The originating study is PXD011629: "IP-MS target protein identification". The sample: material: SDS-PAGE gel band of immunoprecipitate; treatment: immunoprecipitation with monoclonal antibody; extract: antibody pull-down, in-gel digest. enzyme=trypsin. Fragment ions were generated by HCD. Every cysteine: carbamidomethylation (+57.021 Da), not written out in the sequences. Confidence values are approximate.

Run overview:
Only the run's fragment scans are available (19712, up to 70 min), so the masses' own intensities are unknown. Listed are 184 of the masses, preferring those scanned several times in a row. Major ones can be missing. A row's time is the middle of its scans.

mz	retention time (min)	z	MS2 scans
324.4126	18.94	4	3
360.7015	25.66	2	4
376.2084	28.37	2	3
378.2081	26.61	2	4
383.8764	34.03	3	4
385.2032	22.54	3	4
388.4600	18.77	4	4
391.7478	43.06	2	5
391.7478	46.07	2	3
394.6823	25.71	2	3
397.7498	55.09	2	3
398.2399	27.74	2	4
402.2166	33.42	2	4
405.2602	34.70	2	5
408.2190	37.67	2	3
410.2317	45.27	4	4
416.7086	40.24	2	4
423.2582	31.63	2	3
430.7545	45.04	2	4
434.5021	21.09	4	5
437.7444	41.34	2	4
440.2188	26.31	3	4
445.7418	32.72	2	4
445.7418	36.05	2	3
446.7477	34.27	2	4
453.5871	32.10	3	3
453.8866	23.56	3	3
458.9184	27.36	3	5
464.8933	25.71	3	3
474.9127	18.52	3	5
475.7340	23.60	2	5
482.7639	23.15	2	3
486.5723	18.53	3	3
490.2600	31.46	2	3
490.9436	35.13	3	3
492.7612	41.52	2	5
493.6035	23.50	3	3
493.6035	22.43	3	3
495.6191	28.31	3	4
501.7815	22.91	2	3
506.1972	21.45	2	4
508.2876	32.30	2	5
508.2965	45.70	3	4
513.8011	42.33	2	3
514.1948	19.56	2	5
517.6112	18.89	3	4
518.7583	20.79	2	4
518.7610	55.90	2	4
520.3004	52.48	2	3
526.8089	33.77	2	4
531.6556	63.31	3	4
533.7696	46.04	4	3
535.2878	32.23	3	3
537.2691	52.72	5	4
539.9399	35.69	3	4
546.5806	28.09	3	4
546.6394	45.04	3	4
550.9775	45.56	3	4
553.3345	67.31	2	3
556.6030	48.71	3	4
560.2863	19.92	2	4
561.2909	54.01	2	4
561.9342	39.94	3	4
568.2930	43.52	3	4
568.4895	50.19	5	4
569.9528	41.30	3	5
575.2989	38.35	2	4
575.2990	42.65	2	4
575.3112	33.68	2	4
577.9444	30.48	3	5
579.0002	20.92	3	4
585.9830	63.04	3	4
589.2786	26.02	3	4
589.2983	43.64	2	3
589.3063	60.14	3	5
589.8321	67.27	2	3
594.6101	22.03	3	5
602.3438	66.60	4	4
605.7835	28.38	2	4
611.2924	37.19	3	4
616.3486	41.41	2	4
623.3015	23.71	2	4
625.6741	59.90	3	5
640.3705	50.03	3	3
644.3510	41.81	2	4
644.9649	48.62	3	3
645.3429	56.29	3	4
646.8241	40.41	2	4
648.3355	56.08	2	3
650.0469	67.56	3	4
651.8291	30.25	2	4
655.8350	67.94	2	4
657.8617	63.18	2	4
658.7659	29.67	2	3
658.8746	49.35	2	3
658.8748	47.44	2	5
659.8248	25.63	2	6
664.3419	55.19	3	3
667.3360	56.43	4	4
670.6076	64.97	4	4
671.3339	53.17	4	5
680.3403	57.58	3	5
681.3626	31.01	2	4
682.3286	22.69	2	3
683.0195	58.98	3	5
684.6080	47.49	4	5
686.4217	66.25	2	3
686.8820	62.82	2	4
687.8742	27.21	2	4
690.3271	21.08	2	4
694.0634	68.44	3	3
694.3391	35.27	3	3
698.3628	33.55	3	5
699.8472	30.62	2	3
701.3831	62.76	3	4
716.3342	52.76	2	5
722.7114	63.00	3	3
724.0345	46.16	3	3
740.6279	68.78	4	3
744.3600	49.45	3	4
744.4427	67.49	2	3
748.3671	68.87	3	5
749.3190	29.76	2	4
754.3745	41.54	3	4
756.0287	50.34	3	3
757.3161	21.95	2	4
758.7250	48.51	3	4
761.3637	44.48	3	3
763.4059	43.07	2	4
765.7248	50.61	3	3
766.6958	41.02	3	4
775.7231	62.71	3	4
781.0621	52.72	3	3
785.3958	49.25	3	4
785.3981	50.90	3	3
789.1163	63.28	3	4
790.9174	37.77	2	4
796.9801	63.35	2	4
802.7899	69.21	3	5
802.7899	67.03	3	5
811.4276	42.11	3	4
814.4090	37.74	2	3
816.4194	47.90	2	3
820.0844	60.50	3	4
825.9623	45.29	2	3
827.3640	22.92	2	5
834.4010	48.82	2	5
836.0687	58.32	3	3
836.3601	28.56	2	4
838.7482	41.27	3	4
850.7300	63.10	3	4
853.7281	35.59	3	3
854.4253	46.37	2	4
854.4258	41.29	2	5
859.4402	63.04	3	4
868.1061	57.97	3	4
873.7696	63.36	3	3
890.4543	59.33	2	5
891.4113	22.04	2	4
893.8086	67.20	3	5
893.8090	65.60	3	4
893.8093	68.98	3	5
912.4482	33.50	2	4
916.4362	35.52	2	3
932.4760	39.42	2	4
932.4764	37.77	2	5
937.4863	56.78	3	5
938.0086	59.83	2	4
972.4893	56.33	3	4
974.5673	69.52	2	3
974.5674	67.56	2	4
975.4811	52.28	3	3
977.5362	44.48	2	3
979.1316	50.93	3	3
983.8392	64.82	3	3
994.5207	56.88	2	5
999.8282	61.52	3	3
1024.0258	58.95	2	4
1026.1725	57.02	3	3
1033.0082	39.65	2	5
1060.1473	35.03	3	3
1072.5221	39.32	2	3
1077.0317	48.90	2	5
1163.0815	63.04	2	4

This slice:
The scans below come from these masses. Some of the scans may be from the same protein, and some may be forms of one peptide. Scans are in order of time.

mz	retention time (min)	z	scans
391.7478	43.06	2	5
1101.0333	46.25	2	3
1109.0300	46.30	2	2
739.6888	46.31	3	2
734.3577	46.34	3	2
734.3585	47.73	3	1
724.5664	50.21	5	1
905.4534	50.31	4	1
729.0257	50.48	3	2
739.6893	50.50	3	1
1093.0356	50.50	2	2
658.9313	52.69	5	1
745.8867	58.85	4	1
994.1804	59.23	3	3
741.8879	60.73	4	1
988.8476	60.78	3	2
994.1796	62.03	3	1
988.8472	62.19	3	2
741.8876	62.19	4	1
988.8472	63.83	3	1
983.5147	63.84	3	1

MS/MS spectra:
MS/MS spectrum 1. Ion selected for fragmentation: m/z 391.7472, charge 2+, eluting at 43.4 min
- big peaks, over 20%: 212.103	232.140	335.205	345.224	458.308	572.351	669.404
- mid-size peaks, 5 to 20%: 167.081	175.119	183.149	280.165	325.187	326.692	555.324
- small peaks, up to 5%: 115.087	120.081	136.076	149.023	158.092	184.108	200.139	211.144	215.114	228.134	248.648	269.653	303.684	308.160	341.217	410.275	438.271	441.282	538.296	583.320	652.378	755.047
Labelled peaks:
y1-NH3 158.09
y1 175.12
a2 183.15
int. PN-CO 184.11
int. NL-CO 200.14
b2 211.14
int. PN 212.10
y2-NH3 215.11
int. NL 228.13
y2 232.14
b3-NH3 308.16
b3 325.19
y6-NH3^2 326.69
y6^2 335.21
int. NLL 341.22
y3 345.22
a4 410.28
b4 438.27
y4-NH3 441.28
y4 458.31
y5-NH3 555.32
y5 572.35
y6-NH3 652.38
y6 669.40
Peptide candidates:
* LPNLLGR - 0.99
Protein: Sorting and assembly machinery component 50 homolog (SAMM50, Q9Y512, Homo sapiens)

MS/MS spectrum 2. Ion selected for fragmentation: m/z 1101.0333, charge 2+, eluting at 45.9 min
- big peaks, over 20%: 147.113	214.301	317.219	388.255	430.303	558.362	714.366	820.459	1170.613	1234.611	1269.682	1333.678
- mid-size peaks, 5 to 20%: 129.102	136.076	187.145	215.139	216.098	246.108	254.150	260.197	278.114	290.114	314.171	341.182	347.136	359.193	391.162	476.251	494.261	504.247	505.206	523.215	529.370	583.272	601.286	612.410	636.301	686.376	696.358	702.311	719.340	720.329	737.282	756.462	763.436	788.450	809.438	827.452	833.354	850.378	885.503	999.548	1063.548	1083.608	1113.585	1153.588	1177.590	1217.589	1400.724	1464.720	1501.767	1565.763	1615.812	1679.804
Labelled peaks:
y1-H2O 129.10
imm Y 136.08
y1 147.11
a2 187.15
b2 215.14
int. NT 216.10
int. TGS 246.11
b3-H2O 254.15
y2 260.20
int. YN 278.11
y3 317.22
b4-H2O 341.18
int. NTM 347.14
b4 359.19
int. GSM(+15.99)V 391.16
y4 430.30
b5-H2O 504.25
y5 529.37
y6-CH4SO 612.41
b6 636.30
b7-H2O 719.34
y8-CH4SO 756.46
y7 763.44
y8 820.46
b8-H2O 850.38
y9-CH4SO 885.50
y10-CH4SO 999.55
y10 1063.55
y11-CH4SO 1113.59
y12-CH4SO 1170.61
y11 1177.59
y12-NH3 1217.59
y12 1234.61
y13-CH4SO 1269.68
y13 1333.68
y14-CH4SO 1400.72
y14 1464.72
y15-CH4SO 1501.77
y15 1565.76
y16-CH4SO 1615.81
y16 1679.80
Peptide candidates:
* LTGSYNTMVGNNEGSM(+15.99)VLGLK - 0.90
* LTGSYNTMVGNNEGSM(+15.99)VLGIK - 0.10
Protein: Sorting and assembly machinery component 50 homolog (SAMM50, Q9Y512, Homo sapiens) (or a close relative)

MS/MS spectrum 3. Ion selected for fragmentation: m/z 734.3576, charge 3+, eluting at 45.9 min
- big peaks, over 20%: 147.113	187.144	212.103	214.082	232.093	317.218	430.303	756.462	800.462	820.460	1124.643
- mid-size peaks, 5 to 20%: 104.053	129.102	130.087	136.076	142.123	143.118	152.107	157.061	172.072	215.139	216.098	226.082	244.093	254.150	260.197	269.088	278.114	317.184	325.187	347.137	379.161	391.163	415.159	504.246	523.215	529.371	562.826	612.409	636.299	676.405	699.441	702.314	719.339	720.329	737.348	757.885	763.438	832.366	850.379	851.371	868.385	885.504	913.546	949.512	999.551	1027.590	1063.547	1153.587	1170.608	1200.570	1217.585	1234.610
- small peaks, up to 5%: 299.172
The same neutral mass as scan 2, in a different charge state and at about the same time. The peaks in common include scan 2's y2, y3, y4, y5, y7, y8, y10 and y12.
Labelled peaks:
imm M 104.05
y1-H2O 129.10
y1-NH3 130.09
imm Y 136.08
y1 147.11
int. GN 172.07
a2 187.14
b2 215.14
int. NT 216.10
int. NE-H2O 226.08
int. NE 244.09
b3-H2O 254.15
y2 260.20
int. YN 278.11
y3 317.22
int. NTM 347.14
int. YNT 379.16
int. GSM(+15.99)V 391.16
int. GNNE 415.16
y4 430.30
b5-H2O 504.25
y5 529.37
y6-CH4SO 612.41
b6 636.30
y6 676.41
y7-CH4SO 699.44
b7-H2O 719.34
b7 737.35
y8-CH4SO 756.46
y7 763.44
y8 820.46
b8-H2O 850.38
b8 868.39
y9-CH4SO 885.50
y9 949.51
y10-CH4SO 999.55
y10 1063.55
y12-CH4SO 1170.61
y12-NH3 1217.59
y12 1234.61
Peptide candidates:
* LTGSYNTMVGNNEGSM(+15.99)VLGLK - 0.90
* LTGSYNTMVGNNEGSM(+15.99)VLGIK - 0.10
Protein: Sorting and assembly machinery component 50 homolog (SAMM50, Q9Y512, Homo sapiens) (or a close relative)
Likely interfering peptide: SSGLPNIPVQTISR (2+, m/z 734.91): b3 232.09, y7 800.46, y8 913.55, y9 1027.59, y10 1124.64

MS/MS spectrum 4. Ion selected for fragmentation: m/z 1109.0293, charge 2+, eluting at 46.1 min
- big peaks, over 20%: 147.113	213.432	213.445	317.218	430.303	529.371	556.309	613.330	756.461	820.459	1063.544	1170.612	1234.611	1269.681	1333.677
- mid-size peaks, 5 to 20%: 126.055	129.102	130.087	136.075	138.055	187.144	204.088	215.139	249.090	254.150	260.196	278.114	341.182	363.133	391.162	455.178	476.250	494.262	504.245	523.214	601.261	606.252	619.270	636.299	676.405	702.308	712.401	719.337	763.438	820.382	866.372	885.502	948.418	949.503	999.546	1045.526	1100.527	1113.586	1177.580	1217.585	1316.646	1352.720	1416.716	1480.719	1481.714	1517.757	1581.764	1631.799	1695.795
Against scan 2, this peptide measures about 15.99 Da heavier. The peaks in common include scan 2's y4, y5, y7, y8, y10, y11, y12 and y13. Shifted by that mass: that scan's y14 to 1480.72, y15 to 1581.76, y16 to 1695.80.
Labelled peaks:
y1-H2O 129.10
y1-NH3 130.09
imm Y 136.08
y1 147.11
a2 187.14
b2 215.14
int. TM(+15.99) 249.09
b3-H2O 254.15
y2 260.20
int. YN 278.11
y3 317.22
b4-H2O 341.18
int. NTM(+15.99) 363.13
int. GSM(+15.99)V 391.16
y4 430.30
b5-H2O 504.25
y5 529.37
b6-NH3 619.27
b6 636.30
y6 676.41
b7-H2O 719.34
y8-CH4SO 756.46
y7 763.44
b8-CH4SO 820.38
y8 820.46
b8-H2O 866.37
y9-CH4SO 885.50
y9 949.50
y10-CH4SO 999.55
y10-H2O 1045.53
y10 1063.54
p-NH3^2 1100.53
y11-CH4SO 1113.59
y12-CH4SO 1170.61
y11 1177.58
y12-NH3 1217.59
y12 1234.61
y13-CH4SO 1269.68
y13-NH3 1316.65
y13 1333.68
y14-CH4SO 1416.72
y14 1480.72
y14 13C 1481.71
y15-CH4SO 1517.76
y15 1581.76
y16-CH4SO 1631.80
y16 1695.80
Peptide candidates:
* LTGSYNTM(+15.99)VGNNEGSM(+15.99)VLGLK - 0.90
* LTGSYNTM(+15.99)VGNNEGSM(+15.99)VLGIK - 0.10
Protein: Sorting and assembly machinery component 50 homolog (SAMM50, Q9Y512, Homo sapiens) (or a close relative)

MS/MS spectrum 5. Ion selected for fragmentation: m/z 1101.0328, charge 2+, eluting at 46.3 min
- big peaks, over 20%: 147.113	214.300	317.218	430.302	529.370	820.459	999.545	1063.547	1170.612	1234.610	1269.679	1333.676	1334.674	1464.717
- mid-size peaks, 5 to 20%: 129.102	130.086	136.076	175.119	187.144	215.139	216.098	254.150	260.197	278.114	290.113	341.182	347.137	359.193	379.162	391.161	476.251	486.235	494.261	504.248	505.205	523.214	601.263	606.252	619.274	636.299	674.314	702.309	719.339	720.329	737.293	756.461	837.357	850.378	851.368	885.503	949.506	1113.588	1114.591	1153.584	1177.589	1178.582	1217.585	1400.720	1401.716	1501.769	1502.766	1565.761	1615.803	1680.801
Same neutral mass as scan 3, in a different charge state and at about the same time. Shared peaks include scan 3's y2, y3, y4, y5, y8, y9, y10 and y12.
Labelled peaks:
y1-H2O 129.10
y1-NH3 130.09
imm Y 136.08
y1 147.11
a2 187.14
b2 215.14
int. NT 216.10
b3-H2O 254.15
y2 260.20
int. YN 278.11
y3 317.22
b4-H2O 341.18
int. NTM 347.14
b4 359.19
int. YNT 379.16
int. GSM(+15.99)V 391.16
y4 430.30
b5-H2O 504.25
y5 529.37
b6-NH3 619.27
b6 636.30
b7-H2O 719.34
y8-CH4SO 756.46
y8 820.46
b8-H2O 850.38
b8-NH3 851.37
y9-CH4SO 885.50
y9 949.51
y10-CH4SO 999.55
y10 1063.55
y11-CH4SO 1113.59
y11-CH4SO 13C 1114.59
y12-CH4SO 1170.61
y11 1177.59
y11 13C 1178.58
y12-NH3 1217.59
y12 1234.61
y13-CH4SO 1269.68
y13 1333.68
y13 13C 1334.67
y14-CH4SO 1400.72
y14-CH4SO 13C 1401.72
y14 1464.72
y15-CH4SO 1501.77
y15-CH4SO 13C 1502.77
y15 1565.76
y16-CH4SO 1615.80
Peptide candidates:
* LTGSYNTMVGNNEGSM(+15.99)VLGLK - 0.90
* LTGSYNTMVGNNEGSM(+15.99)VLGIK - 0.10
Protein: Sorting and assembly machinery component 50 homolog (SAMM50, Q9Y512, Homo sapiens) (or a close relative)

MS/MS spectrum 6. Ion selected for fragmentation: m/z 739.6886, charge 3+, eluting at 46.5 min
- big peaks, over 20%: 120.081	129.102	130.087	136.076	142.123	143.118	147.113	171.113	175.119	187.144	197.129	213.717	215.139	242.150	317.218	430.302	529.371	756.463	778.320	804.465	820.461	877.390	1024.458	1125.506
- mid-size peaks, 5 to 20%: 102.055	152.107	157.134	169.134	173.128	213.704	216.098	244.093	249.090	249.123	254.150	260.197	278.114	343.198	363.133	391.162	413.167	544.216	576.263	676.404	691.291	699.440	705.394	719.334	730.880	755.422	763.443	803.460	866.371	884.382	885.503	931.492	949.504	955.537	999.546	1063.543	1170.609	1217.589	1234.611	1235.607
The same neutral mass as scan 4, at another charge and at about the same time. The peaks in common include scan 4's y4, y5, y6, y7, y8, y9, y10 and y12.
Labelled peaks:
imm E 102.06
y1-H2O 129.10
y1-NH3 130.09
imm Y 136.08
int. LG-CO 143.12
y1 147.11
int. LG 171.11
a2 187.14
b2-H2O 197.13
b2 215.14
int. NT 216.10
int. NE 244.09
int. TM(+15.99) 249.09
b3-H2O 254.15
y2 260.20
int. YN 278.11
y3 317.22
int. NTM(+15.99) 363.13
int. GSM(+15.99)V 391.16
y4 430.30
y5 529.37
y6 676.40
y7-CH4SO 699.44
b7-H2O 719.33
y8-CH4SO 756.46
y7 763.44
y8 820.46
b8-H2O 866.37
b8 884.38
y9-CH4SO 885.50
y9-H2O 931.49
y9 949.50
y10-CH4SO 999.55
y10 1063.54
y12-CH4SO 1170.61
y12-NH3 1217.59
y12 1234.61
y12 13C 1235.61
Peptide candidates:
* LTGSYNTM(+15.99)VGNNEGSM(+15.99)VLGLK - 0.90
* LTGSYNTM(+15.99)VGNNEGSM(+15.99)VLGIK - 0.10
Protein: Sorting and assembly machinery component 50 homolog (SAMM50, Q9Y512, Homo sapiens) (or a close relative)

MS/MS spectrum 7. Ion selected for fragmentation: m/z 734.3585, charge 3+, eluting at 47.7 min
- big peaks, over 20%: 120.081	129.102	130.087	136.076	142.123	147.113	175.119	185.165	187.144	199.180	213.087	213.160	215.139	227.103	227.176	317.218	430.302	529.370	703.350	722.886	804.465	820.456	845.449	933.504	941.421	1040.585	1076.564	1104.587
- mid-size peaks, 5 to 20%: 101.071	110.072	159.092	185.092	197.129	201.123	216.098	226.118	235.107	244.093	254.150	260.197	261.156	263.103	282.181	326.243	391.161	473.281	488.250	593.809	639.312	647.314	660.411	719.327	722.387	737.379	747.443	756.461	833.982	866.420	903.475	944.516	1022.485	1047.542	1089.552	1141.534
The same neutral mass as scan 2, at another charge, but 2 min later. A modification may sit on another residue here, which would move the fragments between the two sites. Recurring here: that scan's b2, y1, y2, y3, y4 and y5.
Labelled peaks:
y1-H2O 129.10
y1-NH3 130.09
imm Y 136.08
y1 147.11
a2 187.14
b2-H2O 197.13
b2 215.14
b3-H2O 254.15
y2 260.20
y3 317.22
y4 430.30
y5 529.37
y6 660.41
y7 747.44
y8 804.47
y9 933.50
y10 1047.54
Peptide candidates:
* LTGSYNTM(+15.99)VGNNEGSMVLGLK - 0.90
* LTGSYNTM(+15.99)VGNNEGSMVLGIK - 0.10
Protein: Sorting and assembly machinery component 50 homolog (SAMM50, Q9Y512, Homo sapiens) (or a close relative)

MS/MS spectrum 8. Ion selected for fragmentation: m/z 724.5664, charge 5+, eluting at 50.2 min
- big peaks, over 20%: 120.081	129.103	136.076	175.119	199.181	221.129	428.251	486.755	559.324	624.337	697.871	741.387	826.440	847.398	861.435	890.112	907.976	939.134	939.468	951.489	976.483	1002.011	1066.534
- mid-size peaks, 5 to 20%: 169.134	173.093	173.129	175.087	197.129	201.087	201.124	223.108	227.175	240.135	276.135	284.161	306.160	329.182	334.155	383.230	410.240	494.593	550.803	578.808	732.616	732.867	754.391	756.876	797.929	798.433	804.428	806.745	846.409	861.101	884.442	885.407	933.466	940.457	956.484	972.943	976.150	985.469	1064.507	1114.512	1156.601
Labelled peaks:
imm F 120.08
imm Y 136.08
a2 173.09
int. VT-CO 173.13
y1 175.12
b2 201.09
int. VT 201.12
int. FQ 276.14
b3 329.18
b4-H2O 410.24
b4 428.25
y8^2 486.76
y12^3 494.59
y9^2 550.80
y10^2 624.34
y11^2 697.87
y12-NH3^2 732.87
y12^2 741.39
y13^2 797.93
y13^2 13C 798.43
b7 804.43
y21^3 806.75
y14^2 826.44
y22^3 861.10
y22^3 13C 861.44
y23^3 890.11
y15^2 907.98
y24^3 939.13
y24^3 13C 939.47
b8 951.49
y17^2 1002.01
y18^2 1066.53
Peptide candidates:
* AEKVTFQFSYGTKETSYGLSFFKPRPGNFER - 0.99
Protein: Sorting and assembly machinery component 50 homolog (SAMM50, Q9Y512, Homo sapiens)

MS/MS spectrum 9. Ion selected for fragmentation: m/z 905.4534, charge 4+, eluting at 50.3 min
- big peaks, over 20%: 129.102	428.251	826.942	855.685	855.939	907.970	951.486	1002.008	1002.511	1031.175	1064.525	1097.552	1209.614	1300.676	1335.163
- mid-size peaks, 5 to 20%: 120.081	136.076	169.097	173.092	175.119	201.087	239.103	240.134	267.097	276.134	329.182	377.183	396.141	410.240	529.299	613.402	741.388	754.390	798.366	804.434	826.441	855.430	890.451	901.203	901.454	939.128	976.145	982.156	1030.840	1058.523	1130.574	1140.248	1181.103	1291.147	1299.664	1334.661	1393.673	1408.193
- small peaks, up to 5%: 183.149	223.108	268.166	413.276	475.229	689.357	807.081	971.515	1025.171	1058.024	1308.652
The same neutral mass as scan 8, at another charge and at about the same time. Recurring here: scan 8's b7, b8, y1, y12^2, y14^2, y15^2, y17^2 and y24^3.
Labelled peaks:
imm F 120.08
imm Y 136.08
a2 173.09
y1 175.12
b2 201.09
int. FQ 276.13
b3 329.18
int. TFQ 377.18
b4-H2O 410.24
b4 428.25
b5 529.30
y11-NH3^2 689.36
y12^2 741.39
b7 804.43
y14^2 826.44
y14^2 13C 826.94
y29^4 855.43
y29^4 13C 855.69
y29^4 13C2 855.94
p-NH3^4 901.20
p-NH3^4 13C 901.45
y15^2 907.97
y24^3 939.13
b8 951.49
y17^2 1002.01
y17^2 13C 1002.51
y26^3 1030.84
y18-NH3^2 1058.02
y27^3 1064.53
y28^3 1097.55
y19^2 1130.57
y29^3 1140.25
y20^2 1181.10
y21^2 1209.61
y22^2 1291.15
y23^2 1334.66
y23^2 13C 1335.16
y24^2 1408.19
Peptide candidates:
* AEKVTFQFSYGTKETSYGLSFFKPRPGNFER - 0.99
Protein: Sorting and assembly machinery component 50 homolog (SAMM50, Q9Y512, Homo sapiens)

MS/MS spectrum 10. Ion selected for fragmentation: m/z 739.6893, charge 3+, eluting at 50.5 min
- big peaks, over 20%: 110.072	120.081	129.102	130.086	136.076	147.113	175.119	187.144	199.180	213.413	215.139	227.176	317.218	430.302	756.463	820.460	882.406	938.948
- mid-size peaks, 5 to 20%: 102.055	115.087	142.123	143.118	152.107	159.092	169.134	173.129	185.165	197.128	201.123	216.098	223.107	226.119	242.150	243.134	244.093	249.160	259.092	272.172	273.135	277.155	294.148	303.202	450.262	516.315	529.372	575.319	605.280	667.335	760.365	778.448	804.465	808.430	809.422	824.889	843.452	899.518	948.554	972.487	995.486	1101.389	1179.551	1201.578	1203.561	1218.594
Same neutral mass as scan 4, in a different charge state, but 4 min later. Shared peaks include scan 4's b2, y1, y3, y4, y5 and y8.
Labelled peaks:
imm E 102.06
y1-H2O 129.10
y1-NH3 130.09
imm Y 136.08
y1 147.11
a2 187.14
b2-H2O 197.13
b2 215.14
y3 317.22
y4 430.30
y5 529.37
y8-CH4SO 756.46
y8 820.46
Peptide candidates:
* LTGSYNTM(+15.99)VGNNEGSM(+15.99)VLGLK - 0.80
* LTGSYNTM(+15.99)VGNNEGSM(+15.99)VLGIK - 0.05
Protein: Sorting and assembly machinery component 50 homolog (SAMM50, Q9Y512, Homo sapiens) (or a close relative)

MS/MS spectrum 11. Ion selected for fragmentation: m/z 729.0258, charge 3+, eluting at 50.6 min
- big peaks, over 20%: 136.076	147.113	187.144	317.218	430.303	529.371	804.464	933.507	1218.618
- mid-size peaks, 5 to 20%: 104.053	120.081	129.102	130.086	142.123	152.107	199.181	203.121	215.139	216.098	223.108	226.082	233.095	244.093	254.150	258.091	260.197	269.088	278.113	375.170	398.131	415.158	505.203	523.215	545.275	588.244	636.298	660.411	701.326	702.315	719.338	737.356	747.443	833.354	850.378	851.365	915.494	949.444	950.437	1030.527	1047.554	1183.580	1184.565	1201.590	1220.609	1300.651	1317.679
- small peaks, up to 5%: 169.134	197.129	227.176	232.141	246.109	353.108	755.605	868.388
Relative to scan 3, the neutral mass is about 16.00 Da lighter. Recurring here: scan 3's b2, b6, b8, y1, y2, y3, y4 and y5. Shifted by that mass: scan 3's y6 to 660.41, y7 to 747.44, y8 to 804.46, y9 to 933.51, y10 to 1047.55.
Labelled peaks:
imm M 104.05
y1-H2O 129.10
y1-NH3 130.09
imm Y 136.08
y1 147.11
a2 187.14
b2-H2O 197.13
b2 215.14
int. NT 216.10
int. NE-H2O 226.08
int. TM 233.10
int. NE 244.09
int. TGS 246.11
b3-H2O 254.15
y2 260.20
int. YN 278.11
y3 317.22
int. GSMV 375.17
int. GNNE 415.16
y4 430.30
y5 529.37
b6 636.30
y6 660.41
b7-H2O 719.34
y7 747.44
y8 804.46
b8-H2O 850.38
b8-NH3 851.37
b8 868.39
y9-H2O 915.49
y9 933.51
b9-H2O 949.44
b9-NH3 950.44
y10-NH3 1030.53
y10 1047.55
y12-NH3 1201.59
y12 1218.62
y13-NH3 1300.65
y13 1317.68
Peptide candidates:
* LTGSYNTMVGNNEGSMVLGLK - 0.90
* LTGSYNTMVGNNEGSMVLGIK - 0.10
Protein: Sorting and assembly machinery component 50 homolog (SAMM50, Q9Y512, Homo sapiens) (or a close relative)

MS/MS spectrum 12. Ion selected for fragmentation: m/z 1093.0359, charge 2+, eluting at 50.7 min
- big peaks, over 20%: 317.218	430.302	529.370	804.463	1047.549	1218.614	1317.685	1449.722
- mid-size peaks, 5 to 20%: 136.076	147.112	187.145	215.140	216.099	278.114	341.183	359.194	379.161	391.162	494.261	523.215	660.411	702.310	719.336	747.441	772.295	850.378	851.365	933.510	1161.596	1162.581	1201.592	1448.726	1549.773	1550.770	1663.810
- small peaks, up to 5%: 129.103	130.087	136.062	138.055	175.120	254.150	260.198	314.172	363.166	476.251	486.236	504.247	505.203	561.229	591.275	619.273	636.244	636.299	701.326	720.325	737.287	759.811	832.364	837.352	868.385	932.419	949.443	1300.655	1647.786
Same neutral mass as scan 11, in a different charge state and at about the same time. The peaks in common include that scan's y5, y6, y7, y8, y9, y10, y12 and y13.
Labelled peaks:
y1-H2O 129.10
y1-NH3 130.09
imm Y 136.08
y1 147.11
a2 187.15
b2 215.14
int. NT 216.10
b3-H2O 254.15
y2 260.20
int. YN 278.11
y3 317.22
b4-H2O 341.18
b4 359.19
int. YNT 379.16
y4 430.30
b5-H2O 504.25
y5 529.37
b6-NH3 619.27
b6 636.30
y6 660.41
b7-H2O 719.34
b7-NH3 720.33
y7 747.44
y8 804.46
b8-H2O 850.38
b8-NH3 851.37
b8 868.39
y9 933.51
b9-H2O 949.44
y10 1047.55
y11 1161.60
y12-NH3 1201.59
y12 1218.61
y13-NH3 1300.66
y13 1317.69
y14 1448.73
y14 13C 1449.72
y15 1549.77
y15 13C 1550.77
y16 1663.81
Peptide candidates:
* LTGSYNTMVGNNEGSMVLGLK - 0.90
* LTGSYNTMVGNNEGSMVLGIK - 0.10
Protein: Sorting and assembly machinery component 50 homolog (SAMM50, Q9Y512, Homo sapiens) (or a close relative)

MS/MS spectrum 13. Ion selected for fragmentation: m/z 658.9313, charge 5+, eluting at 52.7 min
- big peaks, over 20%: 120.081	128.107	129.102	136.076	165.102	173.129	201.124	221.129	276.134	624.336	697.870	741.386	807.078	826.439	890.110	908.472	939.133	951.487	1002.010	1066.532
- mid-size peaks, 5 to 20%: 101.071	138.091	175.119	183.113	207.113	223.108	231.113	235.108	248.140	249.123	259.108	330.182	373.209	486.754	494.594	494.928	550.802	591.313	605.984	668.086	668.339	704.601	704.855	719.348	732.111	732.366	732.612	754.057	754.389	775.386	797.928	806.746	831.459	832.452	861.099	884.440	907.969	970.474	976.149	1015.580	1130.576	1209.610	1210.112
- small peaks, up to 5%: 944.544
Relative to scan 9, the neutral mass is about 328.16 Da lighter. Recurring here: that scan's y1, y12^2, y14^2, y15^2, y17^2, y19^2, y21^2 and y24^3.
Labelled peaks:
imm Q 101.07
imm F 120.08
imm Y 136.08
a2 173.13
y1 175.12
b2-H2O 183.11
b2 201.12
int. FS-CO 207.11
int. TF-CO 221.13
int. TF-H2O 231.11
int. FS 235.11
int. FQ-CO 248.14
int. TF 249.12
int. FQ 276.13
b3-H2O 330.18
y8^2 486.75
y12^3 494.59
y12^3 13C 494.93
y9^2 550.80
y10^2 624.34
y17^3 668.34
y11^2 697.87
y6 719.35
y12^2 741.39
y19^3 754.06
y19^3 13C 754.39
y13^2 797.93
y21^3 806.75
y21^3 13C 807.08
y14^2 826.44
y22^3 861.10
y23^3 890.11
y15^2 907.97
y15^2 13C 908.47
y24^3 939.13
y16^2 951.49
y17^2 1002.01
y18^2 1066.53
y19^2 1130.58
y21^2 1209.61
y21^2 13C 1210.11
Peptide candidates:
* VTFQFSYGTKETSYGLSFFKPRPGNFER - 0.99
Protein: Sorting and assembly machinery component 50 homolog (SAMM50, Q9Y512, Homo sapiens)

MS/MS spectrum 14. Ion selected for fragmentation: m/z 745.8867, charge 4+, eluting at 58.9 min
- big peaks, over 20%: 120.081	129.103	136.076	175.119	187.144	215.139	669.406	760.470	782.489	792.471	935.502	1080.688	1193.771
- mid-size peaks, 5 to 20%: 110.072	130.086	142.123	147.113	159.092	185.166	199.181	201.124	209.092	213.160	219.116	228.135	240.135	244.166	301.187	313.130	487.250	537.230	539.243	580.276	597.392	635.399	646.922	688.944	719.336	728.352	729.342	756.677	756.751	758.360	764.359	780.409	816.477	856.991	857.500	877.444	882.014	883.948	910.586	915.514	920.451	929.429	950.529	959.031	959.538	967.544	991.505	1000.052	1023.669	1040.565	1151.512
Relative to scan 4, the neutral mass is about 763.47 Da heavier. Shared peaks include scan 4's b2. Moved by the same mass: that scan's y1 to 910.59 (y8 here), y2 to 1023.67 (y9 here), y3 to 1080.69 (y10 here), y4 to 1193.77 (y11 here).
Labelled peaks:
imm Y 136.08
y1 175.12
int. VL-CO 185.17
a2 187.14
int. VL 213.16
b2 215.14
int. NL 228.14
a3 244.17
y11^2 597.39
y12^2 646.92
y6 669.41
b7-H2O 719.34
y15-CH4SO^2 760.47
y7 782.49
y15^2 792.47
y16^2 856.99
y16^2 13C 857.50
y8 910.59
y9 1023.67
y20-NH3^2 1040.57
y10 1080.69
y11 1193.77
Peptide candidates:
* LTGSYNTM(+15.99)VGNNEGSM(+15.99)VLGLKLPNLLGR - 0.90
Protein: Sorting and assembly machinery component 50 homolog (SAMM50, Q9Y512, Homo sapiens)

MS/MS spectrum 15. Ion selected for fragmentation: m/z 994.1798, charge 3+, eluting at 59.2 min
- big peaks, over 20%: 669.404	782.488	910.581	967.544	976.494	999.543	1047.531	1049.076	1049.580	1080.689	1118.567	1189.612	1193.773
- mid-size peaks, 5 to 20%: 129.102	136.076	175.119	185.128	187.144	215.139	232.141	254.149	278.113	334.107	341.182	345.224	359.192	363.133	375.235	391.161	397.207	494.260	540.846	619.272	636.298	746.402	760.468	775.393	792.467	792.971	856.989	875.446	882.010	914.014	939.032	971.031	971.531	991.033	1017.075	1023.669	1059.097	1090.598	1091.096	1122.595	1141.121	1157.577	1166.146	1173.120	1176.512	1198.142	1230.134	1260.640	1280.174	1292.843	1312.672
Same neutral mass as scan 14, in a different charge state and at about the same time. Recurring here: that scan's y6, y7, y8, y9, y10, y11, y15^2 and y16^2.
Labelled peaks:
imm Y 136.08
y1 175.12
a2 187.14
b2 215.14
y2 232.14
b3-H2O 254.15
int. YN 278.11
b4-H2O 341.18
y3 345.22
b4 359.19
int. NTM(+15.99) 363.13
int. GSM(+15.99)V 391.16
y10^2 540.85
b6-NH3 619.27
b6 636.30
y6 669.40
y15-CH4SO^2 760.47
y7 782.49
y15^2 792.47
y15^2 13C 792.97
y16^2 856.99
y17-CH4SO^2 882.01
y8 910.58
y17^2 914.01
y18-CH4SO^2 939.03
y19-CH4SO^2 967.54
y18^2 971.03
y18^2 13C 971.53
y19-NH3^2 991.03
y19^2 999.54
y20-CH4SO^2 1017.08
y9 1023.67
y20^2 1049.08
y20^2 13C 1049.58
y10 1080.69
y21-CH4SO^2 1090.60
y21-CH4SO^2 13C 1091.10
y21^2 1122.60
y22-CH4SO^2 1141.12
y22^2 1173.12
y11 1193.77
y23-CH4SO^2 1198.14
y23^2 1230.13
y12 1292.84
Peptide candidates:
* LTGSYNTM(+15.99)VGNNEGSM(+15.99)VLGLKLPNLLGR - 0.99
Protein: Sorting and assembly machinery component 50 homolog (SAMM50, Q9Y512, Homo sapiens)

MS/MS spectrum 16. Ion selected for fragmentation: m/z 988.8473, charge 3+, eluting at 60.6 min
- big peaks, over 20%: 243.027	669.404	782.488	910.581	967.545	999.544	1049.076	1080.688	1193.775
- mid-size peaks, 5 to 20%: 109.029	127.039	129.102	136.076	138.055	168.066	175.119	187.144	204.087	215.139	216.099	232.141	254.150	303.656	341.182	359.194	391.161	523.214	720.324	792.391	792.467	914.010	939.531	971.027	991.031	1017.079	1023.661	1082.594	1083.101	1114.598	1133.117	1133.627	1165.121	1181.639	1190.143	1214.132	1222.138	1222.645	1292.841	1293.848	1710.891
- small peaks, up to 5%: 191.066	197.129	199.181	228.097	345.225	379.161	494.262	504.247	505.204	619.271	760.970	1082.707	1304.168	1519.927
Compared with scan 15, this peptide measures about 16.00 Da lighter. Shared peaks include scan 15's y10, y11, y12, y15^2, y17^2, y18^2, y19^2 and y20^2. Moved by the same mass, divided by the ion's charge: that scan's y21^2 to 1114.60, y22^2 to 1165.12, y23^2 to 1222.14.
Labelled peaks:
imm Y 136.08
y1 175.12
a2 187.14
b2-H2O 197.13
b2 215.14
int. NT 216.10
y2 232.14
b3-H2O 254.15
b4-H2O 341.18
y3 345.23
b4 359.19
int. YNT 379.16
b5-H2O 504.25
b6-NH3 619.27
y6 669.40
b7-NH3 720.32
y7 782.49
y15^2 792.47
y8 910.58
y17^2 914.01
y19-CH4SO^2 967.55
y18^2 971.03
y19-NH3^2 991.03
y19^2 999.54
y20-CH4SO^2 1017.08
y9 1023.66
y20^2 1049.08
y10 1080.69
y21-CH4SO^2 1082.59
y21-CH4SO^2 13C 1083.10
y21^2 1114.60
y22-CH4SO^2 1133.12
y22-CH4SO^2 13C 1133.63
y22^2 1165.12
y23-CH4SO^2 1190.14
y11 1193.78
y23^2 1222.14
y23^2 13C 1222.65
y12 1292.84
y12 13C 1293.85
y15-CH4SO 1519.93
Peptide candidates:
* LTGSYNTMVGNNEGSM(+15.99)VLGLKLPNLLGR - 0.99
Protein: Sorting and assembly machinery component 50 homolog (SAMM50, Q9Y512, Homo sapiens)

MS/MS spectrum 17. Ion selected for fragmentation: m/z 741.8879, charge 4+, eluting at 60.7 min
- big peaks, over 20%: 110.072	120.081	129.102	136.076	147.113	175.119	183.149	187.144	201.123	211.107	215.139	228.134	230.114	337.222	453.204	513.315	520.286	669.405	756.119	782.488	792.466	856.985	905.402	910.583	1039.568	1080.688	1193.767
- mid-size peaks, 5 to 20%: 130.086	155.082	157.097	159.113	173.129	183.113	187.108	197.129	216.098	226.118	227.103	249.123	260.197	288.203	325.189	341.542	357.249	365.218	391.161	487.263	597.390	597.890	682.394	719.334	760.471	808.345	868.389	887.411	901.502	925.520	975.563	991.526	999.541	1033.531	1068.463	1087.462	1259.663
Same neutral mass as scan 16, at another charge and at about the same time. Recurring here: that scan's y1, y6, y7, y8, y10, y11, y15^2 and y19^2.
Labelled peaks:
imm Y 136.08
y1 175.12
a2 187.14
b2-H2O 197.13
b2 215.14
int. LPN 325.19
int. GSM(+15.99)V 391.16
y11^2 597.39
y11^2 13C 597.89
y6 669.41
b7-H2O 719.33
y15-CH4SO^2 760.47
y7 782.49
y15^2 792.47
y16^2 856.99
b8 868.39
y8 910.58
y19^2 999.54
y10 1080.69
y11 1193.77
Peptide candidates:
* LTGSYNTMVGNNEGSM(+15.99)VLGLKLPNLLGR - 0.90
Protein: Sorting and assembly machinery component 50 homolog (SAMM50, Q9Y512, Homo sapiens)

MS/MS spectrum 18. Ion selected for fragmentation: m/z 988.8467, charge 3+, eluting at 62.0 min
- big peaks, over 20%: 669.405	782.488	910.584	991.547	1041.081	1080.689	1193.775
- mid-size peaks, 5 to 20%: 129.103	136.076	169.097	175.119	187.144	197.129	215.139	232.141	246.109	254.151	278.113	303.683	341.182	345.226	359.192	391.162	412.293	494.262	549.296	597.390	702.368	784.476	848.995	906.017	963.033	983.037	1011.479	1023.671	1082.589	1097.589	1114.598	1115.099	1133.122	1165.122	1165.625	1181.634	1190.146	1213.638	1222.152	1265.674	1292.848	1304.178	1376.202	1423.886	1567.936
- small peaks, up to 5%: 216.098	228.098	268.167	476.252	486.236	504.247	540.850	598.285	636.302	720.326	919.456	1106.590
The same precursor as scan 16. A modification may sit on another residue here, which would move the fragments between the two sites. Shared peaks include that scan's y8, y9, y10, y11, y12, y21^2, y22^2 and y23^2.
Labelled peaks:
imm Y 136.08
y1 175.12
a2 187.14
b2-H2O 197.13
b2 215.14
int. NT 216.10
int. TGS-H2O 228.10
y2 232.14
int. TGS 246.11
b3-H2O 254.15
int. YN 278.11
b4-H2O 341.18
y3 345.23
b4 359.19
int. LGLK 412.29
b5-H2O 504.25
y10^2 540.85
y11^2 597.39
b6 636.30
y6 669.41
b7-NH3 720.33
y7 782.49
y15^2 784.48
y16^2 849.00
y17^2 906.02
y8 910.58
b9-CH4SO 919.46
y18^2 963.03
y19-NH3^2 983.04
y19^2 991.55
y9 1023.67
y20^2 1041.08
y10 1080.69
y21^2 1114.60
y21^2 13C 1115.10
y22-CH4SO^2 1133.12
y22^2 1165.12
y22^2 13C 1165.63
y23-CH4SO^2 1190.15
y11 1193.78
y23-NH3^2 1213.64
y23^2 1222.15
y12 1292.85
y13 1423.89
y15 1567.94
Peptide candidates:
* LTGSYNTM(+15.99)VGNNEGSMVLGLKLPNLLGR - 0.99
Protein: Sorting and assembly machinery component 50 homolog (SAMM50, Q9Y512, Homo sapiens)

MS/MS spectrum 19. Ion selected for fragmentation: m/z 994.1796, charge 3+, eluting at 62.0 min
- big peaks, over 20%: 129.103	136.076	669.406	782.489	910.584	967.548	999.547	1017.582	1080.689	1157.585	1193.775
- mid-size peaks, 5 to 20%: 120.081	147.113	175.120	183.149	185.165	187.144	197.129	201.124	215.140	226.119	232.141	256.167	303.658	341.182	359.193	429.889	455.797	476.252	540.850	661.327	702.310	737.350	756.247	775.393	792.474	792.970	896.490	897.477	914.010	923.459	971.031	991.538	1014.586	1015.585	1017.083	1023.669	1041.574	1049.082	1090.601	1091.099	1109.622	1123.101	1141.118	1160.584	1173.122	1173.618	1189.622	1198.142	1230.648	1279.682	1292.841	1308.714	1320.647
Same precursor as scan 15, but 3 min later. The peaks in common include scan 15's y11, y12, y15^2, y17^2, y18^2, y19^2, y20^2 and y22^2.
Labelled peaks:
imm Y 136.08
y1 175.12
a2 187.14
b2-H2O 197.13
b2 215.14
y2 232.14
b4-H2O 341.18
b4 359.19
y8^2 455.80
y10^2 540.85
y6 669.41
b7 737.35
y7 782.49
y15^2 792.47
y15^2 13C 792.97
y8 910.58
y17^2 914.01
y19-CH4SO^2 967.55
y18^2 971.03
y19^2 999.55
y20-CH4SO^2 1017.08
y20-CH4SO^2 13C 1017.58
y9 1023.67
y20^2 1049.08
y10 1080.69
y22-CH4SO^2 1141.12
y22^2 1173.12
y22^2 13C 1173.62
y11 1193.78
y12 1292.84
Peptide candidates:
* LTGSYNTM(+15.99)VGNNEGSM(+15.99)VLGLKLPNLLGR - 0.99
Protein: Sorting and assembly machinery component 50 homolog (SAMM50, Q9Y512, Homo sapiens)

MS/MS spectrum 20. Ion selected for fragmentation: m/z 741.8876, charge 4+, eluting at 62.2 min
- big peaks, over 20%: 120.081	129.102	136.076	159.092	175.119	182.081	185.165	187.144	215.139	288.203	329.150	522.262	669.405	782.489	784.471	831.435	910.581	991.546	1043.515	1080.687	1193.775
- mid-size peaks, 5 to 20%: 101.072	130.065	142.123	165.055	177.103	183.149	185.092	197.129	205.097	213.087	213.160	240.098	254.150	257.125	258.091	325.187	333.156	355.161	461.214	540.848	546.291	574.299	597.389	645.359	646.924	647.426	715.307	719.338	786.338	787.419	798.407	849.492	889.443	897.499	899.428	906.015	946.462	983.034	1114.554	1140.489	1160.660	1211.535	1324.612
Same precursor as scan 17. A modification may sit on another residue here, which would move the fragments between the two sites. The peaks in common include that scan's b2, y1, y6, y7, y8, y10, y11 and y11^2.
Labelled peaks:
imm Y 136.08
y1 175.12
a2 187.14
b2-H2O 197.13
b2 215.14
b3-H2O 254.15
int. LPN 325.19
y10^2 540.85
y11^2 597.39
y12^2 646.92
y12^2 13C 647.43
y6 669.41
b7-H2O 719.34
y7 782.49
y15^2 784.47
y17-NH3^2 897.50
y17^2 906.02
y8 910.58
y19-NH3^2 983.03
y19^2 991.55
y10 1080.69
y11 1193.78
Peptide candidates:
* LTGSYNTM(+15.99)VGNNEGSMVLGLKLPNLLGR - 0.90
Protein: Sorting and assembly machinery component 50 homolog (SAMM50, Q9Y512, Homo sapiens)
Likely interfering peptide: LVEGLQGQTWAPDWVEELR (3+, m/z 742.71): b2 213.16, y2 288.20, y4 546.29, y5 645.36, y6 831.44, y7 946.46, y8 1043.52, y9 1114.55

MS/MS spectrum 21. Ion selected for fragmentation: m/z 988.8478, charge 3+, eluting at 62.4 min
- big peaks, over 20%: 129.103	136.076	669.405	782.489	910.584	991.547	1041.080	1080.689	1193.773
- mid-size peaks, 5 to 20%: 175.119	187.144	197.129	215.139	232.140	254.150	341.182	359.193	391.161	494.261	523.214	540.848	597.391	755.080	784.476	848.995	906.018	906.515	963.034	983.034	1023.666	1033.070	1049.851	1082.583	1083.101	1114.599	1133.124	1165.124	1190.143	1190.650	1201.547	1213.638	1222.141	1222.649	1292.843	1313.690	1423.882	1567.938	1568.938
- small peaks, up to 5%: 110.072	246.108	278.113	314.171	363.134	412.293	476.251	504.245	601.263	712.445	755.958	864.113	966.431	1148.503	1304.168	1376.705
Same neutral mass as scan 20, at another charge and at about the same time. The peaks in common include that scan's y8, y10, y10^2, y11, y11^2, y15^2, y17^2 and y19^2.
Labelled peaks:
imm Y 136.08
y1 175.12
a2 187.14
b2-H2O 197.13
b2 215.14
y2 232.14
int. TGS 246.11
b3-H2O 254.15
int. YN 278.11
b4-H2O 341.18
b4 359.19
int. NTM(+15.99) 363.13
int. LGLK 412.29
b5-H2O 504.25
y10^2 540.85
y11^2 597.39
y6 669.41
y13^2 712.45
y14^2 755.96
y7 782.49
y15^2 784.48
y16^2 849.00
y17^2 906.02
y17^2 13C 906.52
y8 910.58
y18^2 963.03
b9-NH3 966.43
y19-NH3^2 983.03
y19^2 991.55
y9 1023.67
y20^2 1041.08
y10 1080.69
y21^2 1114.60
y22-CH4SO^2 1133.12
y22^2 1165.12
y23-CH4SO^2 1190.14
y23-CH4SO^2 13C 1190.65
y11 1193.77
y23-NH3^2 1213.64
y23^2 1222.14
y23^2 13C 1222.65
y12 1292.84
y13 1423.88
y15 1567.94
y15 13C 1568.94
Peptide candidates:
* LTGSYNTM(+15.99)VGNNEGSMVLGLKLPNLLGR - 0.99
Protein: Sorting and assembly machinery component 50 homolog (SAMM50, Q9Y512, Homo sapiens)

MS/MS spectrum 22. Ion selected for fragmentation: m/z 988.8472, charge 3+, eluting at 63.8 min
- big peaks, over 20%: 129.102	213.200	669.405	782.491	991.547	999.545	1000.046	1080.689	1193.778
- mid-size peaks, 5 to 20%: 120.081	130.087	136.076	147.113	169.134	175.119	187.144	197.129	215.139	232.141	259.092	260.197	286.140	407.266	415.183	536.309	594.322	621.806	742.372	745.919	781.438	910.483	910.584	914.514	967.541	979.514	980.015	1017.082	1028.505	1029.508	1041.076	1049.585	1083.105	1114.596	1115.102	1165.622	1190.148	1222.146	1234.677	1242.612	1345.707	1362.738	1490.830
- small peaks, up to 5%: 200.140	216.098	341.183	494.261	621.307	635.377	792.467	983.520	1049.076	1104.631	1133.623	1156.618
Same precursor as scan 16, but 3 min later. Shared peaks include scan 16's y8, y10, y11, y15^2, y19^2, y20^2, y21^2 and y23^2.
Labelled peaks:
imm Y 136.08
y1 175.12
a2 187.14
b2-H2O 197.13
b2 215.14
y2 232.14
b4-H2O 341.18
y6 669.41
y7 782.49
y15^2 792.47
y8 910.58
y19-CH4SO^2 967.54
y19^2 999.55
y19^2 13C 1000.05
y20-CH4SO^2 1017.08
y20^2 1049.08
y10 1080.69
y21^2 1114.60
y21^2 13C 1115.10
y22-NH3^2 1156.62
y23-CH4SO^2 1190.15
y11 1193.78
y23^2 1222.15
Peptide candidates:
* LTGSYNTMVGNNEGSM(+15.99)VLGLKLPNLLGR - 0.85
Protein: Sorting and assembly machinery component 50 homolog (SAMM50, Q9Y512, Homo sapiens)

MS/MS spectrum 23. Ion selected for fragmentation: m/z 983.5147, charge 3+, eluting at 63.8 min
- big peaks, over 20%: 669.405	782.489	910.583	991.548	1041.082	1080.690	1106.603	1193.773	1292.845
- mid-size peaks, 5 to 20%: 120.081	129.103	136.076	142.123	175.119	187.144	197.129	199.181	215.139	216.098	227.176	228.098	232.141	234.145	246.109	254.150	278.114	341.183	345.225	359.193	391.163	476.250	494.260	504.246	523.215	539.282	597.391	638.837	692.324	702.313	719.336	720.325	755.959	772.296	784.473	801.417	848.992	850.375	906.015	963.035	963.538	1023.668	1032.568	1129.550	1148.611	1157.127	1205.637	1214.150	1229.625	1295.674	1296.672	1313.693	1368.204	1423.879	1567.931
Compared with scan 18, this peptide measures about 16.00 Da lighter. The peaks in common include scan 18's y13, y15, y15^2, y16^2, y17^2, y18^2, y19^2 and y20^2. Moved by the same mass, divided by the ion's charge: that scan's y21^2 to 1106.60, y22^2 to 1157.13, y23^2 to 1214.15.
Labelled peaks:
imm Y 136.08
y1 175.12
a2 187.14
b2-H2O 197.13
int. LL-CO 199.18
b2 215.14
int. NT 216.10
int. LL 227.18
int. TGS-H2O 228.10
y2 232.14
int. TGS 246.11
b3-H2O 254.15
int. YN 278.11
b4-H2O 341.18
y3 345.23
b4 359.19
b5-H2O 504.25
y11^2 597.39
y6 669.41
b7-H2O 719.34
b7-NH3 720.33
y14^2 755.96
y7 782.49
y15^2 784.47
y16^2 848.99
b8-H2O 850.38
y17^2 906.02
y8 910.58
y18^2 963.04
y18^2 13C 963.54
y19^2 991.55
y9 1023.67
y20-NH3^2 1032.57
y20^2 1041.08
y10 1080.69
y21^2 1106.60
y22-NH3^2 1148.61
y22^2 1157.13
y11 1193.77
y23-NH3^2 1205.64
y23^2 1214.15
y12 1292.85
y24^2 1295.67
y13 1423.88
y15 1567.93
Peptide candidates:
* LTGSYNTMVGNNEGSMVLGLKLPNLLGR - 0.99
Protein: Sorting and assembly machinery component 50 homolog (SAMM50, Q9Y512, Homo sapiens)

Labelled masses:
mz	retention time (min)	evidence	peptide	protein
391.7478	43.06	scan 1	LPNLLGR	SAMM50
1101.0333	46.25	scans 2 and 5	LTGSYNTMVGNNEGSM(+15.99)VLGLK	SAMM50 (or a close relative)
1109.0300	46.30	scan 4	LTGSYNTM(+15.99)VGNNEGSM(+15.99)VLGLK	SAMM50 (or a close relative)
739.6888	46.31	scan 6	LTGSYNTM(+15.99)VGNNEGSM(+15.99)VLGLK	SAMM50 (or a close relative)
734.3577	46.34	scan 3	LTGSYNTMVGNNEGSM(+15.99)VLGLK	SAMM50 (or a close relative)
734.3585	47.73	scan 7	LTGSYNTM(+15.99)VGNNEGSMVLGLK	SAMM50 (or a close relative)
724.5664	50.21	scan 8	AEKVTFQFSYGTKETSYGLSFFKPRPGNFER	SAMM50
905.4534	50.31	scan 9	AEKVTFQFSYGTKETSYGLSFFKPRPGNFER	SAMM50
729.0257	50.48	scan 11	LTGSYNTMVGNNEGSMVLGLK	SAMM50 (or a close relative)
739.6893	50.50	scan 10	LTGSYNTM(+15.99)VGNNEGSM(+15.99)VLGLK (I or L uncertain)	SAMM50 (or a close relative)
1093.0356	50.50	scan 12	LTGSYNTMVGNNEGSMVLGLK	SAMM50 (or a close relative)
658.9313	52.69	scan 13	VTFQFSYGTKETSYGLSFFKPRPGNFER	SAMM50
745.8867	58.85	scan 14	LTGSYNTM(+15.99)VGNNEGSM(+15.99)VLGLKLPNLLGR	SAMM50
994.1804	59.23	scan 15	LTGSYNTM(+15.99)VGNNEGSM(+15.99)VLGLKLPNLLGR	SAMM50
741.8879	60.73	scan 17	LTGSYNTMVGNNEGSM(+15.99)VLGLKLPNLLGR	SAMM50
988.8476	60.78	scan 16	LTGSYNTMVGNNEGSM(+15.99)VLGLKLPNLLGR	SAMM50
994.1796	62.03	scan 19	LTGSYNTM(+15.99)VGNNEGSM(+15.99)VLGLKLPNLLGR	SAMM50
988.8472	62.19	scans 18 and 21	LTGSYNTM(+15.99)VGNNEGSMVLGLKLPNLLGR	SAMM50
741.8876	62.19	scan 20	LTGSYNTM(+15.99)VGNNEGSMVLGLKLPNLLGR	SAMM50
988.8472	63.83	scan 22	LTGSYNTMVGNNEGSM(+15.99)VLGLKLPNLLGR	SAMM50
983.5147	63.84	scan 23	LTGSYNTMVGNNEGSMVLGLKLPNLLGR	SAMM50

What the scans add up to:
- Scans 1, 2, 3, 4, 5, 6, 7, 8, 9, 10, 11, 12, 13, 14, 15, 16, 17, 18, 19, 20, 21, 22 and 23: 5 peptides of Sorting and assembly machinery component 50 homolog (SAMM50, Q9Y512, Homo sapiens). These scans cover residues 128-186 of its 469 residues. 1 of the peptides could also come from a close relative.